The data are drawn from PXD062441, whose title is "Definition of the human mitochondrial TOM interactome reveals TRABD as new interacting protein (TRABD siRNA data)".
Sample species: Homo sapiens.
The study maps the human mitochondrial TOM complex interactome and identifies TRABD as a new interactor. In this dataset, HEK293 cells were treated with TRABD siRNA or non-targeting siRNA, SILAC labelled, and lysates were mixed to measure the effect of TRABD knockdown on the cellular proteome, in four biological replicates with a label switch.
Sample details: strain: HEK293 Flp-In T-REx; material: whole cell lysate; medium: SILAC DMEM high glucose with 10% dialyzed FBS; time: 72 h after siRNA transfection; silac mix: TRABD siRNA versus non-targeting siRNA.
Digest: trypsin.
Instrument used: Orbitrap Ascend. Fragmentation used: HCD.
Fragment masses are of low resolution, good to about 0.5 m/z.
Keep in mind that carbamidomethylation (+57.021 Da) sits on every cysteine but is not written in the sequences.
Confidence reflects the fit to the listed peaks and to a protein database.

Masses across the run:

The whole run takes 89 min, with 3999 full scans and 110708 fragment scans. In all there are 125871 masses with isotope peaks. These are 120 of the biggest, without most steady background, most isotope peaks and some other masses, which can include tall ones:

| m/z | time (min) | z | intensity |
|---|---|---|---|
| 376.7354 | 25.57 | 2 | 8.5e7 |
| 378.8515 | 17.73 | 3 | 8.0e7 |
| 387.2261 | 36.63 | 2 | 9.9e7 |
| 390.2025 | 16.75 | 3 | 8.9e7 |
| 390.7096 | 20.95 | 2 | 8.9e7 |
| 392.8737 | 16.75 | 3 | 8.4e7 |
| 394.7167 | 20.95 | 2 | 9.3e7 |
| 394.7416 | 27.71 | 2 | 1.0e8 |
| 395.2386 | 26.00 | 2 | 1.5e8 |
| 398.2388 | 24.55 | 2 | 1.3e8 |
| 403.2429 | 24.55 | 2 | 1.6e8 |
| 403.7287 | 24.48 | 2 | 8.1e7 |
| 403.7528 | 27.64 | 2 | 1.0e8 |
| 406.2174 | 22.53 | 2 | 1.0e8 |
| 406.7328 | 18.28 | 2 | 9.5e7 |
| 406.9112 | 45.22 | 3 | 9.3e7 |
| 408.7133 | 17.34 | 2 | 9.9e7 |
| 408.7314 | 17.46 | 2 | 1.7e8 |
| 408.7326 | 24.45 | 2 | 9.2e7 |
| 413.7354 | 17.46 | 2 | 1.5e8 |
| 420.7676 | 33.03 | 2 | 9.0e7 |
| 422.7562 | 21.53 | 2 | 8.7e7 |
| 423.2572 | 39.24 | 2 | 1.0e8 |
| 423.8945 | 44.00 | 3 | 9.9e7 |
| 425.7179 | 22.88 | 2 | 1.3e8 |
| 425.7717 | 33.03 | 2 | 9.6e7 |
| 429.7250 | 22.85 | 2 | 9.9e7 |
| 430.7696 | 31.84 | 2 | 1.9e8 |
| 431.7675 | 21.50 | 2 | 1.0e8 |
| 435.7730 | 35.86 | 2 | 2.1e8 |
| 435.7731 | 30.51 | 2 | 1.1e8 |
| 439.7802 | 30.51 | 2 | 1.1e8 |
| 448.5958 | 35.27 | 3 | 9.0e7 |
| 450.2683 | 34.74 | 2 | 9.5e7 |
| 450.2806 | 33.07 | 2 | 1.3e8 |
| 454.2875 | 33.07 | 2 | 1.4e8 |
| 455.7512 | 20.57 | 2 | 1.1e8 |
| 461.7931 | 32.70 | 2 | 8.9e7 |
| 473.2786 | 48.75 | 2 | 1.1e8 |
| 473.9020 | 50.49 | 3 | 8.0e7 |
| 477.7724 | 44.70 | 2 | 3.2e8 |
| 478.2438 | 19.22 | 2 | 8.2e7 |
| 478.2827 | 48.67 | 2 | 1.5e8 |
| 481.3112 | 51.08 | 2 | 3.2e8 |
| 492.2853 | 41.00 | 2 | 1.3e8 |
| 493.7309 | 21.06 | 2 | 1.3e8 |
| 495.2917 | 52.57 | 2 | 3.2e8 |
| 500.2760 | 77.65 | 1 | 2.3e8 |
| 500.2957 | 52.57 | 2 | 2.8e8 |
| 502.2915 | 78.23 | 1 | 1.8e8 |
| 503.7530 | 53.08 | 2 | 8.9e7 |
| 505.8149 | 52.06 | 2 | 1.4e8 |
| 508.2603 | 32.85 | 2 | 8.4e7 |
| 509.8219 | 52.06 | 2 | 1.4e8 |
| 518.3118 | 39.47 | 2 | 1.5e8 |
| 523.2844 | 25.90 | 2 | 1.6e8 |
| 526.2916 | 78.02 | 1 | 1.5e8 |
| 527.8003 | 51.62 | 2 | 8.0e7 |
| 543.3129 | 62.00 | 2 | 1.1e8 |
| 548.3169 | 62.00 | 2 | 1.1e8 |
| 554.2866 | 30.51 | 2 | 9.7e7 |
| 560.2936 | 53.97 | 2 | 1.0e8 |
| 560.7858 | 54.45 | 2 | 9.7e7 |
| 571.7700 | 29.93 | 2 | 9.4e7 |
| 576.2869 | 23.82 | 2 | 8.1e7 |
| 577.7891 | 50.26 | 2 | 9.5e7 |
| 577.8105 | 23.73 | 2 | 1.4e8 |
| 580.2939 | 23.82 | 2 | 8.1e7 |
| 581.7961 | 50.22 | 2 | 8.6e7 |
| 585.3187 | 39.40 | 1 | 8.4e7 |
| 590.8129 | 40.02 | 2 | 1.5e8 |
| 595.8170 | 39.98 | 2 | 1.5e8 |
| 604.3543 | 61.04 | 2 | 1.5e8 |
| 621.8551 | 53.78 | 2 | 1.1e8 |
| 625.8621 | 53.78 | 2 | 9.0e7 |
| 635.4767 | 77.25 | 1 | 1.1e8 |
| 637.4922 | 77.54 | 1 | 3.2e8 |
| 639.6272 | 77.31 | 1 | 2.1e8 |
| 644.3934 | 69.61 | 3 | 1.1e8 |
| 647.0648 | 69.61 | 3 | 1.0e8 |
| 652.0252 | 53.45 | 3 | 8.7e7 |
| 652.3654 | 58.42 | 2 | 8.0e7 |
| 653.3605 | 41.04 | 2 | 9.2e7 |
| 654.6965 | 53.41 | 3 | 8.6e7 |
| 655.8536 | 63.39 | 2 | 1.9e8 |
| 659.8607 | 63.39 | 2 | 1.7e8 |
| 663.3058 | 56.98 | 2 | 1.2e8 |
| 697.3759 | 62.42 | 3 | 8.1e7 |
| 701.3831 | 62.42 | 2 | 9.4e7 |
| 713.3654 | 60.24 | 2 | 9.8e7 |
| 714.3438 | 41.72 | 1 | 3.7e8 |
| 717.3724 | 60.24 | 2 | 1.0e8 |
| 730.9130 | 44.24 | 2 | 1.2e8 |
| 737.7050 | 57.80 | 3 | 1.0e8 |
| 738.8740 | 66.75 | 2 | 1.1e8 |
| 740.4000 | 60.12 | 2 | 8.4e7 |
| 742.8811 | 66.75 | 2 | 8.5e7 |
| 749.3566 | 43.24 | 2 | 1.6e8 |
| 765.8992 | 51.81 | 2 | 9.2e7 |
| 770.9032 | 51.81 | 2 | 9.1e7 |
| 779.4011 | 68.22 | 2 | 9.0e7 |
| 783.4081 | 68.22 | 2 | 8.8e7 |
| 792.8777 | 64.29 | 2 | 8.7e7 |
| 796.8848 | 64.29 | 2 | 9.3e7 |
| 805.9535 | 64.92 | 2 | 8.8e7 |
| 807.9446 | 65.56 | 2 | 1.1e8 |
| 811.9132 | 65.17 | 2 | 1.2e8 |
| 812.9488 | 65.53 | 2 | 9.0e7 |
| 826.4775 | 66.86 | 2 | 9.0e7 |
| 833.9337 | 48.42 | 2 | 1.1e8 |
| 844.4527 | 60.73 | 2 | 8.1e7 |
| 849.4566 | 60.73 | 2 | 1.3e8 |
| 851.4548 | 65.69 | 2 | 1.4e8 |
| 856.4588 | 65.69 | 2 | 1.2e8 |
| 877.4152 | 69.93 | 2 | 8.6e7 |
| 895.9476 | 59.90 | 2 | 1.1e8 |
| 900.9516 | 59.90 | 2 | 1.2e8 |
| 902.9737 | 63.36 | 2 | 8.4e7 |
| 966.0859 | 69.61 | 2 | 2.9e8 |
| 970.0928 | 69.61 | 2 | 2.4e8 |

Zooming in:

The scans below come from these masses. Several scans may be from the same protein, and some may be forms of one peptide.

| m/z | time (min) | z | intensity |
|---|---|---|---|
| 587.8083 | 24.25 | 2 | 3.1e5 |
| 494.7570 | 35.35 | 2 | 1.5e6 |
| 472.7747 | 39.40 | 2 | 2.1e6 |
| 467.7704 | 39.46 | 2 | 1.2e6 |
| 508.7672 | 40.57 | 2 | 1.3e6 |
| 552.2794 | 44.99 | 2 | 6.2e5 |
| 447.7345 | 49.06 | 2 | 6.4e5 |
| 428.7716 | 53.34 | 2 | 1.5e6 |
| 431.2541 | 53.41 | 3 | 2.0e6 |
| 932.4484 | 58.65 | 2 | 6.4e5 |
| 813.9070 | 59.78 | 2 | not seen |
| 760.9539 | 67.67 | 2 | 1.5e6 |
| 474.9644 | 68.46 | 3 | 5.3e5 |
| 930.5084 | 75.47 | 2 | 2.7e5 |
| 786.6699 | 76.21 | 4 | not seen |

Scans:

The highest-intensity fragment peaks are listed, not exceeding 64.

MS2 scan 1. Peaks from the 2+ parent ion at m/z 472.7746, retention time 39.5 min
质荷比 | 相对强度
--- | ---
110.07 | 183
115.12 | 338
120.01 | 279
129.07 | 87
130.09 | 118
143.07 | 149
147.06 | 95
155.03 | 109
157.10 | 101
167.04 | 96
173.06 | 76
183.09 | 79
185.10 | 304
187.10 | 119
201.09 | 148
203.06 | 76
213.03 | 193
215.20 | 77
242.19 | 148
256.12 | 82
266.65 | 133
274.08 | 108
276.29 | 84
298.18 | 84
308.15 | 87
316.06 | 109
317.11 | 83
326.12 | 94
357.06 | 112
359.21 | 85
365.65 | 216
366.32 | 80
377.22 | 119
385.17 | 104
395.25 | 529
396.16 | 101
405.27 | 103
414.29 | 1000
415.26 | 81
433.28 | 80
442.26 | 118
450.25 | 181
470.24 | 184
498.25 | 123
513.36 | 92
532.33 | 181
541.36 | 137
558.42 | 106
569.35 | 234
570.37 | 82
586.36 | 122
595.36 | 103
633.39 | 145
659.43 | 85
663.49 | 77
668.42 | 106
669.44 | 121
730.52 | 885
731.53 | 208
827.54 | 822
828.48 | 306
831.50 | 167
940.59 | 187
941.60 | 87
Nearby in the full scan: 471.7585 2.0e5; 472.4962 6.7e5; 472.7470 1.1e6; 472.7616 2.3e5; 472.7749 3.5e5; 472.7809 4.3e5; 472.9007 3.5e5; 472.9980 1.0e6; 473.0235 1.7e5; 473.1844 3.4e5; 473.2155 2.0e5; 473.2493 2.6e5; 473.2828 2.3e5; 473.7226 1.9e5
Match: ITAFVVER(+10.01)
ID confidence: firm
Source protein: Very long-chain specific acyl-CoA dehydrogenase, mitochondrial (ACADVL, P49748)
Interpreted peaks:
mz,ion
120.01,immonium F
167.04,y1-H2O
185.10,y1
187.10,a2
215.20,b2
395.25,y3-H2O
396.16,y3-H2O iso1
433.28,b4
532.33,b5
659.43,y5
730.52,y6
731.53,y6 iso1
831.50,y7

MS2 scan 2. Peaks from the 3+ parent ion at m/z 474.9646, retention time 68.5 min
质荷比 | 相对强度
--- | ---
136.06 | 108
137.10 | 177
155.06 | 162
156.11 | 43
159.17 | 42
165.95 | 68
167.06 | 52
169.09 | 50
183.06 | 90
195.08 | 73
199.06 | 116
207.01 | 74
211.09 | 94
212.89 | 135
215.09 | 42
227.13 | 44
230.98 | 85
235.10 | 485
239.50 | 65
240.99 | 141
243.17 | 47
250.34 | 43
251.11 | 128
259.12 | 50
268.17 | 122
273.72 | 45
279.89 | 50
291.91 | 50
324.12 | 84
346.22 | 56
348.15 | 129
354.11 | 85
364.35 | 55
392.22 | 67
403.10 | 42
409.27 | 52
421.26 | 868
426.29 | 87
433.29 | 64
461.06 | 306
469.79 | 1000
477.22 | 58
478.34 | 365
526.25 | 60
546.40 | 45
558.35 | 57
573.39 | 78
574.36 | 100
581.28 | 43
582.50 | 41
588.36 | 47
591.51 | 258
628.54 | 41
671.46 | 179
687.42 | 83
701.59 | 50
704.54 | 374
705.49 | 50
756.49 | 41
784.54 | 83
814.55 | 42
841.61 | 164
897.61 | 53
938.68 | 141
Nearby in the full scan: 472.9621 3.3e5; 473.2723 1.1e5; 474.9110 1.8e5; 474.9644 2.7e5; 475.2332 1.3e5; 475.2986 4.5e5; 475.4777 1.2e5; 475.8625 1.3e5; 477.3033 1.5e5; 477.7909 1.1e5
Match: EELLPHLLPLLK(+8.01)
ID confidence: firm
Source protein: Transportin-2 (TNPO2, O14787)
Interpreted peaks:
mz,ion
137.10,y1-H2O
155.06,y1
251.11,y2-NH3
259.12,b2
268.17,y2
354.11,b3-H2O
421.26,y7(2+)
469.79,y8(2+)
478.34,y4
574.36,y5-NH3 or y10-NH3(2+)
591.51,y5
704.54,y6
705.49,y6 iso1
841.61,y7
938.68,y8

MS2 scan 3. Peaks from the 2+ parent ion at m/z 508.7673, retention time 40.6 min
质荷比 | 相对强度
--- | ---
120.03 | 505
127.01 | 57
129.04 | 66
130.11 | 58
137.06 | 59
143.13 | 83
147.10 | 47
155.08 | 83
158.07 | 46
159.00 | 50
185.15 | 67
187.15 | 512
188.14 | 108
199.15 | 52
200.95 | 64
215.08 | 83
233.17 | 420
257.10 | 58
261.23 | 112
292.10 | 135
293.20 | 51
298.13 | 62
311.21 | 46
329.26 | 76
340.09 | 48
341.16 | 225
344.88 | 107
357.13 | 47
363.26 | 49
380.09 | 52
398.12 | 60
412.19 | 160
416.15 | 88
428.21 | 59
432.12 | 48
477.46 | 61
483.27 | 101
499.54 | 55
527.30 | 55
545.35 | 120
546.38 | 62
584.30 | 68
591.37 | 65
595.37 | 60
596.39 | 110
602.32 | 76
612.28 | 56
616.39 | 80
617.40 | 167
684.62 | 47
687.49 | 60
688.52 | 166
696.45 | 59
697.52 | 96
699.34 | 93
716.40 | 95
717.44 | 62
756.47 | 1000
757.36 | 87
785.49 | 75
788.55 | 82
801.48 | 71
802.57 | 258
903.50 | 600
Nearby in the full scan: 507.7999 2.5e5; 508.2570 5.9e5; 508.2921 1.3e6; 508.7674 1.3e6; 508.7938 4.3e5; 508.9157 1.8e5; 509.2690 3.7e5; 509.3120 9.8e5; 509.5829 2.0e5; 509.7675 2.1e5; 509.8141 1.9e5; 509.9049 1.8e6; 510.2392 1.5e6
Match: IFGSEAAWK(+8.01)
ID confidence: firm
Source protein: Very long-chain specific acyl-CoA dehydrogenase, mitochondrial (ACADVL, P49748)
Interpreted peaks:
mz,ion
120.03,immonium F
137.06,y1-H2O
155.08,y1
159.00,immonium W
233.17,a2
261.23,b2
341.16,y2
412.19,y3
483.27,y4
595.37,y5-NH3
612.28,y5
699.34,y6
756.47,y7
757.36,y7 iso1
903.50,y8

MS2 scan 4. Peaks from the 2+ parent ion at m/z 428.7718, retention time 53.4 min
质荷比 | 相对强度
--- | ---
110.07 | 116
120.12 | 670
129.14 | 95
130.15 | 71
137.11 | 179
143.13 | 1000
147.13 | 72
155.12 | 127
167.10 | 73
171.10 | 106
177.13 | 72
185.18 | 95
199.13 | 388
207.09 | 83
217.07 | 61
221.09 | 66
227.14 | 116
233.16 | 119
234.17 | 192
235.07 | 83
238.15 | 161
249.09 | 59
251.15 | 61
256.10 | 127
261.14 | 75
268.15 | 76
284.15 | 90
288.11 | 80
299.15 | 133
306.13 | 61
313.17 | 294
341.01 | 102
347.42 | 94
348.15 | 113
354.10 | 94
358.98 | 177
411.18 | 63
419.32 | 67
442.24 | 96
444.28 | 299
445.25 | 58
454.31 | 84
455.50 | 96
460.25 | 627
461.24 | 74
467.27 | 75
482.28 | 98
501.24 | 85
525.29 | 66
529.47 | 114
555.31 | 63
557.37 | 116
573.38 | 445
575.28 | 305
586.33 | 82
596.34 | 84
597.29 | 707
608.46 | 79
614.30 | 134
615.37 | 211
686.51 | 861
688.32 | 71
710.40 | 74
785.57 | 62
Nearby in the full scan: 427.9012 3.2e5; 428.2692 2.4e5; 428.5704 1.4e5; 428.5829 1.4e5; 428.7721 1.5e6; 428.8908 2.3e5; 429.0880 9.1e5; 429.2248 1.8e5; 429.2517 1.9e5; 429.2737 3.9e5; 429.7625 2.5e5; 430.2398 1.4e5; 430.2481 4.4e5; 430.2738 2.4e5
Match: GILLFGTK(+8.01)
ID confidence: firm
Source protein: Very long-chain specific acyl-CoA dehydrogenase, mitochondrial (ACADVL, P49748)
Interpreted peaks:
mz,ion
120.12,immonium F
137.11,y1-H2O
143.13,a2
155.12,y1
171.10,b2
238.15,y2-H2O
256.10,y2 or a3
284.15,b3
313.17,y3
442.24,y4-H2O
460.25,y4
461.24,y4 iso1
555.31,y5-H2O
573.38,y5
686.51,y6

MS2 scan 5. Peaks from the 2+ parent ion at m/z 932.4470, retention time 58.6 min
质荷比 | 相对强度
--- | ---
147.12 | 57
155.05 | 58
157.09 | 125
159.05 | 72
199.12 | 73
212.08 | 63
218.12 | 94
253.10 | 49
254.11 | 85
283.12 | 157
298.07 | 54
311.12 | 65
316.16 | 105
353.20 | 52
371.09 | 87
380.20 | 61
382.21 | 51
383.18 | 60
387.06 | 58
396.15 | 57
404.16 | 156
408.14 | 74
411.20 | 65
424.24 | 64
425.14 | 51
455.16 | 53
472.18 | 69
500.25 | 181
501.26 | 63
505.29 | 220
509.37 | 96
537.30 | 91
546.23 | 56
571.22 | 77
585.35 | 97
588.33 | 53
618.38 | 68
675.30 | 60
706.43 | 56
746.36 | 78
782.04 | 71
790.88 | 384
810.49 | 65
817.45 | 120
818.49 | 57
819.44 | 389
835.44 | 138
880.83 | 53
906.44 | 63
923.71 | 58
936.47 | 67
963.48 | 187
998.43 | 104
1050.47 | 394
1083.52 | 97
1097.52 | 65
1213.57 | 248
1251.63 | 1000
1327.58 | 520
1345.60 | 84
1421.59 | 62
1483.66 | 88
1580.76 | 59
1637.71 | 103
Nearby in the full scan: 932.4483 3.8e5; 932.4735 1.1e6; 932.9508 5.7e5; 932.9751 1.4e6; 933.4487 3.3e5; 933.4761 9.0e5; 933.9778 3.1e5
Match: AIEEGIPAFTCEEYVK(+8.01)
ID confidence: firm
Source protein: Exosome complex exonuclease RRP44 (DIS3, Q9Y2L1)
Interpreted peaks:
mz,ion
155.05,y1
157.09,a2
254.11,y2
472.18,a5
500.25,b5
501.26,b5 iso1
546.23,y4
585.35,a6
675.30,y5
817.45,y6-H2O
818.49,y6-H2O iso1
835.44,y6
923.71,parent-H2O(2+)
936.47,y7
1083.52,y8
1251.63,y10
1421.59,y12

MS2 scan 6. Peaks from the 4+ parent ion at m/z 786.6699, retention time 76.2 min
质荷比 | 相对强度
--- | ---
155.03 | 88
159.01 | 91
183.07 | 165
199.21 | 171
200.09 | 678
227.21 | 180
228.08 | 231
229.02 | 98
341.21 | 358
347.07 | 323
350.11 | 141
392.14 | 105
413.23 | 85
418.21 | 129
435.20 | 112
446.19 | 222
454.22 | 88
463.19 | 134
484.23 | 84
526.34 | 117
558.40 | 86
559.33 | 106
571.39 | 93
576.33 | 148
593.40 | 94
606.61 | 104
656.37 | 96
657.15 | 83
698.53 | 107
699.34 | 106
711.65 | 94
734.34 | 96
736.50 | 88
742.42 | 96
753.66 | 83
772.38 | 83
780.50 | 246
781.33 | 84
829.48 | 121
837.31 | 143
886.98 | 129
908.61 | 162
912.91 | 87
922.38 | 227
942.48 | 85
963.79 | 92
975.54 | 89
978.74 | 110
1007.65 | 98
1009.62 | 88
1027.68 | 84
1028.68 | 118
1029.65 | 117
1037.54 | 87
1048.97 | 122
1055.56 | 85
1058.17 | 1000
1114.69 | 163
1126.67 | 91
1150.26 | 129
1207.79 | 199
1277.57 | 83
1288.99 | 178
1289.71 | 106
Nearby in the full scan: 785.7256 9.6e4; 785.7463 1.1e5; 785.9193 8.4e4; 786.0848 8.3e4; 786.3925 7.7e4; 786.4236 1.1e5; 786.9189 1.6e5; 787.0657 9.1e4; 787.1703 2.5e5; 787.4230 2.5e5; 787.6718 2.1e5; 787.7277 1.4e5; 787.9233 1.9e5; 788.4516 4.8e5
Match: NLLILYDAIGTLADSVGHHLNQPEYIQK(+8.01)
ID confidence: firm
Source protein: Transportin-2 (TNPO2, O14787)
Interpreted peaks:
mz,ion
155.03,y1
200.09,a2
228.08,b2
341.21,b3
454.22,b4
559.33,y4
736.50,y12(2+)
829.48,y14(2+)
837.31,b16(2+)
886.98,y15(2+)
922.38,y16(2+)
1027.68,y8
1058.17,y19(2+)
1114.69,y20(2+)
1150.26,y21(2+)
1207.79,y22(2+)
1277.57,y10

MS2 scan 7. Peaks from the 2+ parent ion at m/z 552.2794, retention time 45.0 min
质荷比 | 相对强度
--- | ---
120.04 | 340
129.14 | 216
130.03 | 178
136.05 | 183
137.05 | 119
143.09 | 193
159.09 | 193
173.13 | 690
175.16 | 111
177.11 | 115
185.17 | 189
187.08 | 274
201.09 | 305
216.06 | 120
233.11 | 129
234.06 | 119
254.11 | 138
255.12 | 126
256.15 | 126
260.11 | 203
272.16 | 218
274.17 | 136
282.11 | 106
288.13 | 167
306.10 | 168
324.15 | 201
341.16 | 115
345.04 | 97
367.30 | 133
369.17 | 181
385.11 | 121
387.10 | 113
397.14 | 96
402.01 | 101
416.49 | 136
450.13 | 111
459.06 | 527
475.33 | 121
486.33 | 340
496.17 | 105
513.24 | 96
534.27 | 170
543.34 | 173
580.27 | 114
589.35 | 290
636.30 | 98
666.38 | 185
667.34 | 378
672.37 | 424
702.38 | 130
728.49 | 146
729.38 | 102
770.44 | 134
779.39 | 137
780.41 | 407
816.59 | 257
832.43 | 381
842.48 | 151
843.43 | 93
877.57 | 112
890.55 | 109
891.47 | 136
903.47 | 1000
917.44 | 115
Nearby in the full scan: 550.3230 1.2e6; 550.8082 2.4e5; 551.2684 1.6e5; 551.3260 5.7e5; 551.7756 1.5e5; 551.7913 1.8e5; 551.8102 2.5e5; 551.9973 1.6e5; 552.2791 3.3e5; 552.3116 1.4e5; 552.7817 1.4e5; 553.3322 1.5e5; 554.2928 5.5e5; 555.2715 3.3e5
Match: SIACWTLSR(+10.01)
ID confidence: firm
Source protein: Transportin-2 (TNPO2, O14787)
Interpreted peaks:
mz,ion
159.09,immonium W
173.13,a2
185.17,y1
201.09,b2
254.11,b3-H2O or y2-H2O
272.16,y2 or b3
367.30,y3-H2O
486.33,y4
543.34,parent-H2O(2+)
672.37,y5
832.43,y6
903.47,y7

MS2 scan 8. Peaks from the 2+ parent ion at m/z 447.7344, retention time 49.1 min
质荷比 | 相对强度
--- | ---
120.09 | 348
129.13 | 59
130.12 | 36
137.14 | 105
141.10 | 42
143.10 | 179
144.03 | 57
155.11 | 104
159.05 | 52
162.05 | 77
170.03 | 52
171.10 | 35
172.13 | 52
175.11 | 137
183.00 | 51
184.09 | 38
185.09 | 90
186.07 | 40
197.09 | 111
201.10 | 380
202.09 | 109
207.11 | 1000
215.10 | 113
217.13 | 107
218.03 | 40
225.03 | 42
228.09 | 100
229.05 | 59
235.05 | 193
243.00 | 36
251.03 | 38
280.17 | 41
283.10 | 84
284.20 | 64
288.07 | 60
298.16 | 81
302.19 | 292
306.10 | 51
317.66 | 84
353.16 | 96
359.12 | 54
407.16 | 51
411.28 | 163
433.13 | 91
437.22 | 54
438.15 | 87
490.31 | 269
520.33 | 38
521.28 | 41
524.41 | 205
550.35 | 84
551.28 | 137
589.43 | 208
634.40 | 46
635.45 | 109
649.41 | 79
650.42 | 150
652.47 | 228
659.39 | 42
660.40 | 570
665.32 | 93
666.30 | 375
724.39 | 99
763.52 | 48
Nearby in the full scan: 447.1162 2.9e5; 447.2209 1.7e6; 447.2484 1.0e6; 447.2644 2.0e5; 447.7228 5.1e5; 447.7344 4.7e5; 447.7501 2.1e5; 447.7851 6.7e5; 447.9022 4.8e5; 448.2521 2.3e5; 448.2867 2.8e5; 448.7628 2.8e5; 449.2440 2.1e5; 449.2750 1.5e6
Match: SFAVGMFK(+8.01)
ID confidence: firm
Source protein: Very long-chain specific acyl-CoA dehydrogenase, mitochondrial (ACADVL, P49748)
Interpreted peaks:
mz,ion
120.09,immonium F
137.14,y1-H2O
155.11,y1
207.11,a2
217.13,b2-H2O
235.05,b2
288.07,b3-H2O
302.19,y2
306.10,b3
433.13,y3
490.31,y4
589.43,y5
660.40,y6

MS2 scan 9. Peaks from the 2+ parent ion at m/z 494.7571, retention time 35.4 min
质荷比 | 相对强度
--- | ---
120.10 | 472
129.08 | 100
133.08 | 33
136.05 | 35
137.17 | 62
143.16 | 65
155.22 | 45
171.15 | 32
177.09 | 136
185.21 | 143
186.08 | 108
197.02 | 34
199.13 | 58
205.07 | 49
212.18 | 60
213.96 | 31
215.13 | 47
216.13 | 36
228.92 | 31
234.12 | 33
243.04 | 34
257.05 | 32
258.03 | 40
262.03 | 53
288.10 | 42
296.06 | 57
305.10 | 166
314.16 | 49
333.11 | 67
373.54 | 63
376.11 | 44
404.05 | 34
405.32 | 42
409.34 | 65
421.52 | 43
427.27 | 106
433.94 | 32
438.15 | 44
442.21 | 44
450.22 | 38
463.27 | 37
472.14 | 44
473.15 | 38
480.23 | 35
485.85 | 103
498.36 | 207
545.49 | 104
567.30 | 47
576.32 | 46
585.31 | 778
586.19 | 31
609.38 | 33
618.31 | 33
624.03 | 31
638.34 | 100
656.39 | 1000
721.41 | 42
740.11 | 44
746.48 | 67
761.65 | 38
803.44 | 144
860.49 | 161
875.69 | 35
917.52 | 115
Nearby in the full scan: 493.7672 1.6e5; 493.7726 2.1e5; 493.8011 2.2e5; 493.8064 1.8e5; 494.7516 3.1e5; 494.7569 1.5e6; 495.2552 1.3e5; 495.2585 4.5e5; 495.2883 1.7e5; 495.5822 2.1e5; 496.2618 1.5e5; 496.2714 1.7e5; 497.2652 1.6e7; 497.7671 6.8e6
Match: AGGFASALER(+10.01)
ID confidence: firm
Source protein: Small ribosomal subunit protein bS1m (MRPS28, Q9Y2Q9)
Interpreted peaks:
mz,ion
120.10,immonium F
129.08,b2
185.21,y1
186.08,b3
305.10,a4
314.16,y2
333.11,b4
409.34,y3-H2O
427.27,y3
463.27,a6
485.85,parent-H2O(2+)
498.36,y4
567.30,y5-H2O
585.31,y5
586.19,y5 iso1
638.34,y6-H2O
656.39,y6
803.44,y7
860.49,y8
917.52,y9

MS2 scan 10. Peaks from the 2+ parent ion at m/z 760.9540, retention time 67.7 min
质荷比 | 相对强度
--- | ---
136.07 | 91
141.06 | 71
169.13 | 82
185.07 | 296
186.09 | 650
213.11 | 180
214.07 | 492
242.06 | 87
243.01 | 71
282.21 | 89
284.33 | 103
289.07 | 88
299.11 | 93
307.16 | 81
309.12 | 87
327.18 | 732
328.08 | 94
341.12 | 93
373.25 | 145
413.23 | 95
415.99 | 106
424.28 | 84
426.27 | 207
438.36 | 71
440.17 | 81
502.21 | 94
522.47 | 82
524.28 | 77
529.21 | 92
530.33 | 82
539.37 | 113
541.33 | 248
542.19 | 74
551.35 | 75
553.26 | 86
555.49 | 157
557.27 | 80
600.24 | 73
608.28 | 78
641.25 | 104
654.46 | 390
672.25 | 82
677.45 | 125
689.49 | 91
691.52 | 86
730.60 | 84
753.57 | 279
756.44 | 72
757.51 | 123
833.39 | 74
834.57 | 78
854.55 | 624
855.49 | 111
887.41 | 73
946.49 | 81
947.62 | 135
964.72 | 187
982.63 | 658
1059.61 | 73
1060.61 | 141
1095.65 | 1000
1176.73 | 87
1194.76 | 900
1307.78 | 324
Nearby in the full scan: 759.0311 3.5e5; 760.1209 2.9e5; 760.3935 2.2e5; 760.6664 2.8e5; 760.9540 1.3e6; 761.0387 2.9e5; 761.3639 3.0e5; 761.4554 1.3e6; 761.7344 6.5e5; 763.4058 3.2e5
Match: NVIVLQTVLQEVR(+10.01)
ID confidence: firm
Source protein: Exosome complex exonuclease RRP44 (DIS3, Q9Y2L1)
Interpreted peaks:
mz,ion
185.07,y1
186.09,a2
214.07,b2
284.33,y2
299.11,a3
309.12,b3-H2O
327.18,b3
413.23,y3
426.27,b4
522.47,b5-NH3
524.28,y4-NH3
539.37,b5
541.33,y4
542.19,y4 iso1
654.46,y5
753.57,y6
854.55,y7
855.49,y7 iso1
982.63,y8
1095.65,y9
1176.73,y10-H2O
1194.76,y10
1307.78,y11

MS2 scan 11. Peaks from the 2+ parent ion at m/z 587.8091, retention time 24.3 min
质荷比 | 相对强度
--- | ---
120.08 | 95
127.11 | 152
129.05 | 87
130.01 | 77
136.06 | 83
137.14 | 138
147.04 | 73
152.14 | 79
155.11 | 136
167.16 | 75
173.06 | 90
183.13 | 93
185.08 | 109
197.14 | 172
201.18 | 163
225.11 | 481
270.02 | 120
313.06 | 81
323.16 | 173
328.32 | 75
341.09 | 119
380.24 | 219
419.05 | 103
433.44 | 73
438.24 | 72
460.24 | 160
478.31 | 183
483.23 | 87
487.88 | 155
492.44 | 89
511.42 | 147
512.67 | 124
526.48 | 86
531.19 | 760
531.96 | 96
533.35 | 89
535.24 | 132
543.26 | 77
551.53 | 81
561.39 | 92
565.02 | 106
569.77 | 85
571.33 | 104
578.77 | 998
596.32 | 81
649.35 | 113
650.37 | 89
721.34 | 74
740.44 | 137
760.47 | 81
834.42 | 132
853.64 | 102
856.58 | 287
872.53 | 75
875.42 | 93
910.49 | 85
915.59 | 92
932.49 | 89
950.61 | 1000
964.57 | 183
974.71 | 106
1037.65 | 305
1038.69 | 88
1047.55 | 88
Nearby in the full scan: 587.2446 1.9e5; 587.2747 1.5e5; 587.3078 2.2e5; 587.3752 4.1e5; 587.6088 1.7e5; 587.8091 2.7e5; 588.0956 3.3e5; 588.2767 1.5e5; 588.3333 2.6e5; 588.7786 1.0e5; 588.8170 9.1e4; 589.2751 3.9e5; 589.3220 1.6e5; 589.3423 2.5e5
Match: HSPLTQMGPAK(+8.01)
ID confidence: firm
Source protein: Small ribosomal subunit protein bS1m (MRPS28, Q9Y2Q9)
Interpreted peaks:
mz,ion
137.14,y1-H2O
155.11,y1
197.14,a2
225.11,b2
323.16,y3
380.24,y4
511.42,y5
578.77,parent-H2O(2+)
740.44,y7
834.42,b8-H2O
853.64,y8
932.49,b9-NH3
950.61,y9
1037.65,y10
1038.69,y10 iso1

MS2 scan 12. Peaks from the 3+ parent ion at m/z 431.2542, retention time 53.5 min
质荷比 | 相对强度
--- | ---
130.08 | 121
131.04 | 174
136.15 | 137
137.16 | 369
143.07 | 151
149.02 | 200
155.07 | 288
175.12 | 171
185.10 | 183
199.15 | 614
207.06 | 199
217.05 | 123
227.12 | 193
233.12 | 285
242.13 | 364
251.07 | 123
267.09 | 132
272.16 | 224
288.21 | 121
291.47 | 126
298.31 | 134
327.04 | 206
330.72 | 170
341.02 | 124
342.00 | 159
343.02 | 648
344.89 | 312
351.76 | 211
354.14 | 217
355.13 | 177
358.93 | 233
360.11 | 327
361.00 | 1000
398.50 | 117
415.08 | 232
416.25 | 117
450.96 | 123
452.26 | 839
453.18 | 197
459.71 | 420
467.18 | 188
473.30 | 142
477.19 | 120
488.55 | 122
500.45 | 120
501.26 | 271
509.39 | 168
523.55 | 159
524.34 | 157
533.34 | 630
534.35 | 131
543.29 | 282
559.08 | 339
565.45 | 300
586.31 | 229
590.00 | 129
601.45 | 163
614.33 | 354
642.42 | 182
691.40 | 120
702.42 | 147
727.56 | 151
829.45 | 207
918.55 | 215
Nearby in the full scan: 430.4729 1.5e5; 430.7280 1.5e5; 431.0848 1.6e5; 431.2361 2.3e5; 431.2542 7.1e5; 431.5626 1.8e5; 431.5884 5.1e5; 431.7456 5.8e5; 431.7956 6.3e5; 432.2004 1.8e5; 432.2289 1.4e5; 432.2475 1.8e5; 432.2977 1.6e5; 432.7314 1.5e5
Match: IIFSEHLPLSK(+8.01)
ID confidence: firm
Source protein: Exosome complex exonuclease RRP44 (DIS3, Q9Y2L1)
Interpreted peaks:
mz,ion
137.16,y1-H2O
155.07,y1
199.15,a2
227.12,b2
242.13,y2
351.76,y6(2+)
452.26,y4
453.18,y4 iso1
459.71,y8(2+)
533.34,y9(2+)
565.45,y5
590.00,y10(2+)
702.42,y6
918.55,y8

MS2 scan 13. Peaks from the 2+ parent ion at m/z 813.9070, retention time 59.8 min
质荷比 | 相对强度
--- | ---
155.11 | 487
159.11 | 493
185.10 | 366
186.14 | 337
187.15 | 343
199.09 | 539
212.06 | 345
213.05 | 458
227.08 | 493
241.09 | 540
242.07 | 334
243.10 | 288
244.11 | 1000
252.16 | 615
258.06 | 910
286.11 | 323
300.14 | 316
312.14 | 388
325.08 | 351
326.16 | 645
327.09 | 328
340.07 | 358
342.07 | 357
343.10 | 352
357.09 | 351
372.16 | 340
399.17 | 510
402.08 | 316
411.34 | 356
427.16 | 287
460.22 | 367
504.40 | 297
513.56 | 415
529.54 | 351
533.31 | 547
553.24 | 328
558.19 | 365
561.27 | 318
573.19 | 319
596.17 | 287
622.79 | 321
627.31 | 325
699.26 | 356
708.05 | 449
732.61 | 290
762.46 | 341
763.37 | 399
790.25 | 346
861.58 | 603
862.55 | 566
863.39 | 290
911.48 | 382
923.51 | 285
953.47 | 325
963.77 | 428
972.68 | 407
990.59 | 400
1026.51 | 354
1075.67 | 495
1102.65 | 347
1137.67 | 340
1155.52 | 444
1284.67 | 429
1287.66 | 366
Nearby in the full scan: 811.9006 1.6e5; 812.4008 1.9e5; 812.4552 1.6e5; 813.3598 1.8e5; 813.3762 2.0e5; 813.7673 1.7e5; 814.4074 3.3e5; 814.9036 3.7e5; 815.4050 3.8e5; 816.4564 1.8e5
Match: AGDVEEDASQLIFPK(+8.01)
ID confidence: firm
Source protein: DNA-directed RNA polymerase II subunit RPB4 (POLR2D, O15514)
Interpreted peaks:
mz,ion
155.11,y1
244.11,b3
252.16,y2
399.17,y3
911.48,y8
1026.51,y9
1155.52,y10
1284.67,y11

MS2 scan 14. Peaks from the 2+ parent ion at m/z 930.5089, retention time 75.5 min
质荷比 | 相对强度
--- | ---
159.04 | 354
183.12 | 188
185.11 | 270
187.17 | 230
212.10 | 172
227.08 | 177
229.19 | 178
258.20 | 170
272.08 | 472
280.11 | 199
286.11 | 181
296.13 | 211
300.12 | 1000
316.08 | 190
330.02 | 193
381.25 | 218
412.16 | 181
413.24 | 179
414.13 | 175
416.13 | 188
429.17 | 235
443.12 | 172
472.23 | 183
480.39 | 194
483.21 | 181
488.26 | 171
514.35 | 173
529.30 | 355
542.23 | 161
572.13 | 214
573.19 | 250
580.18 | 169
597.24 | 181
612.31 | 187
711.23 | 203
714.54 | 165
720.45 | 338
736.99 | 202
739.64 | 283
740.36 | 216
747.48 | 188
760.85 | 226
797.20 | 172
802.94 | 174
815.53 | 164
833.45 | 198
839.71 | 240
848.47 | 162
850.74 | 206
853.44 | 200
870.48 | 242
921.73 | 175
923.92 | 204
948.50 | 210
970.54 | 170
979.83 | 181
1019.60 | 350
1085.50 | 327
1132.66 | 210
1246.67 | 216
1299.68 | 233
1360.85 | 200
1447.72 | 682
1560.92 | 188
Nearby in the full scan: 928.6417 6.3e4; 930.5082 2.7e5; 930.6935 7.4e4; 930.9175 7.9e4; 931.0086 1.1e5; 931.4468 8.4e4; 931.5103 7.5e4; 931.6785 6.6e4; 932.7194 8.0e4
Match: LWISNGGLADIFTVFAK(+8.01)
ID confidence: firm
Source protein: Very long-chain specific acyl-CoA dehydrogenase, mitochondrial (ACADVL, P49748)
Interpreted peaks:
mz,ion
159.04,immonium W
272.08,a2
300.12,b2
413.24,b3
472.23,y4 or a4
573.19,y5
597.24,b5-NH3
711.23,b7-NH3
720.45,y6
815.53,y7-H2O
833.45,y7
921.73,parent-H2O(2+)
948.50,y8
1019.60,y9
1132.66,y10
1246.67,y12
1360.85,y13
1447.72,y14
1560.92,y15

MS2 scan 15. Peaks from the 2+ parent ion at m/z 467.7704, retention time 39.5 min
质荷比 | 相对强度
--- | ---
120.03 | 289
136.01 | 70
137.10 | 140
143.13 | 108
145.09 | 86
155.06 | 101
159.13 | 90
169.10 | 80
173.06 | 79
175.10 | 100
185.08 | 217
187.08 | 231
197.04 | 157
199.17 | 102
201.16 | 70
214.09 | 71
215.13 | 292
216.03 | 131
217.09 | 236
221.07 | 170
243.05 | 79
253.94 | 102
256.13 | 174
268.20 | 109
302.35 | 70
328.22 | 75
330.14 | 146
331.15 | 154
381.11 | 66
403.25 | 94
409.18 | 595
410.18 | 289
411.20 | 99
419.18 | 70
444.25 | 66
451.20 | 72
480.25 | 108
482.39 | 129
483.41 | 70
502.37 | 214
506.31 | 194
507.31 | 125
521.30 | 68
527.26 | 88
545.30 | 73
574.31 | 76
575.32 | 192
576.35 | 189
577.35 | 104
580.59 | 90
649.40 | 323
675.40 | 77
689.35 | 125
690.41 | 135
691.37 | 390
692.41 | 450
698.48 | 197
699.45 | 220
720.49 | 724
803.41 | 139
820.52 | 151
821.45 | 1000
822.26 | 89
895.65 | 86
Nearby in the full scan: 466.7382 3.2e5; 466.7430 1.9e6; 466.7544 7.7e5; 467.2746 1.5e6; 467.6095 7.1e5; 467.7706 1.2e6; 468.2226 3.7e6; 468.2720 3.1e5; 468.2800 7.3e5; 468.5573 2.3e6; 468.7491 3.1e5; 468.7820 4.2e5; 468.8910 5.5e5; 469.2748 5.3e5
Against scan 1, this peptide measures about 10.01 Da lighter. The peaks in common include that scan's b2. Moved by the same mass: that scan's y1 to 175.10, y5 to 649.40, y6 to 720.49, y7 to 821.45.
Match: ITAFVVER
ID confidence: firm
Source protein: Very long-chain specific acyl-CoA dehydrogenase, mitochondrial (ACADVL, P49748)
Interpreted peaks:
mz,ion
120.03,immonium F
175.10,y1
187.08,a2
215.13,b2
268.20,b3-H2O
403.25,y3
502.37,y4
649.40,y5
720.49,y6
821.45,y7
822.26,y7 iso1

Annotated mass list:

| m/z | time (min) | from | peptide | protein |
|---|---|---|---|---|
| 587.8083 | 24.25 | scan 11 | HSPLTQMGPAK(+8.01) | MRPS28 |
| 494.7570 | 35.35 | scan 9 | AGGFASALER(+10.01) | MRPS28 |
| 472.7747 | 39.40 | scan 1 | ITAFVVER(+10.01) | ACADVL |
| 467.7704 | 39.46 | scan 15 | ITAFVVER | ACADVL |
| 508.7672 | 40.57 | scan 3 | IFGSEAAWK(+8.01) | ACADVL |
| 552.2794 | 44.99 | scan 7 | SIACWTLSR(+10.01) | TNPO2 |
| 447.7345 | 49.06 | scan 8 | SFAVGMFK(+8.01) | ACADVL |
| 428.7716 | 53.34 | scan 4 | GILLFGTK(+8.01) | ACADVL |
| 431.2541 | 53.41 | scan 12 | IIFSEHLPLSK(+8.01) | DIS3 |
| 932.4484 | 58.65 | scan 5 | AIEEGIPAFTCEEYVK(+8.01) | DIS3 |
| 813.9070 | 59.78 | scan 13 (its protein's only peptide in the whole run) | AGDVEEDASQLIFPK(+8.01) | POLR2D (rests on one peptide) |
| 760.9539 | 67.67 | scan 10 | NVIVLQTVLQEVR(+10.01) | DIS3 |
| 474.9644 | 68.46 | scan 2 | EELLPHLLPLLK(+8.01) | TNPO2 |
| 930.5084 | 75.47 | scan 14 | LWISNGGLADIFTVFAK(+8.01) | ACADVL |
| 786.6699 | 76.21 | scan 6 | NLLILYDAIGTLADSVGHHLNQPEYIQK(+8.01) | TNPO2 |

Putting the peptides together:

- Scans 1, 3, 4, 8, 14 and 15: 5 peptides of Very long-chain specific acyl-CoA dehydrogenase, mitochondrial (ACADVL, P49748). These scans cover residues 72-79, 188-195, 248-264, 279-286 and 420-428 of its 655 residues.
- Scans 2, 6 and 7: 3 peptides of Transportin-2 (TNPO2, O14787). These scans cover residues 389-400, 453-461 and 534-561 of its 897 residues.
- Scans 5, 10 and 12: 3 peptides of Exosome complex exonuclease RRP44 (DIS3, Q9Y2L1). These scans cover residues 87-99, 184-199 and 226-236 of its 958 residues.
- Scans 9 and 11: 2 peptides of Small ribosomal subunit protein bS1m (MRPS28, Q9Y2Q9). These scans cover residues 49-58 and 86-96 of its 187 residues.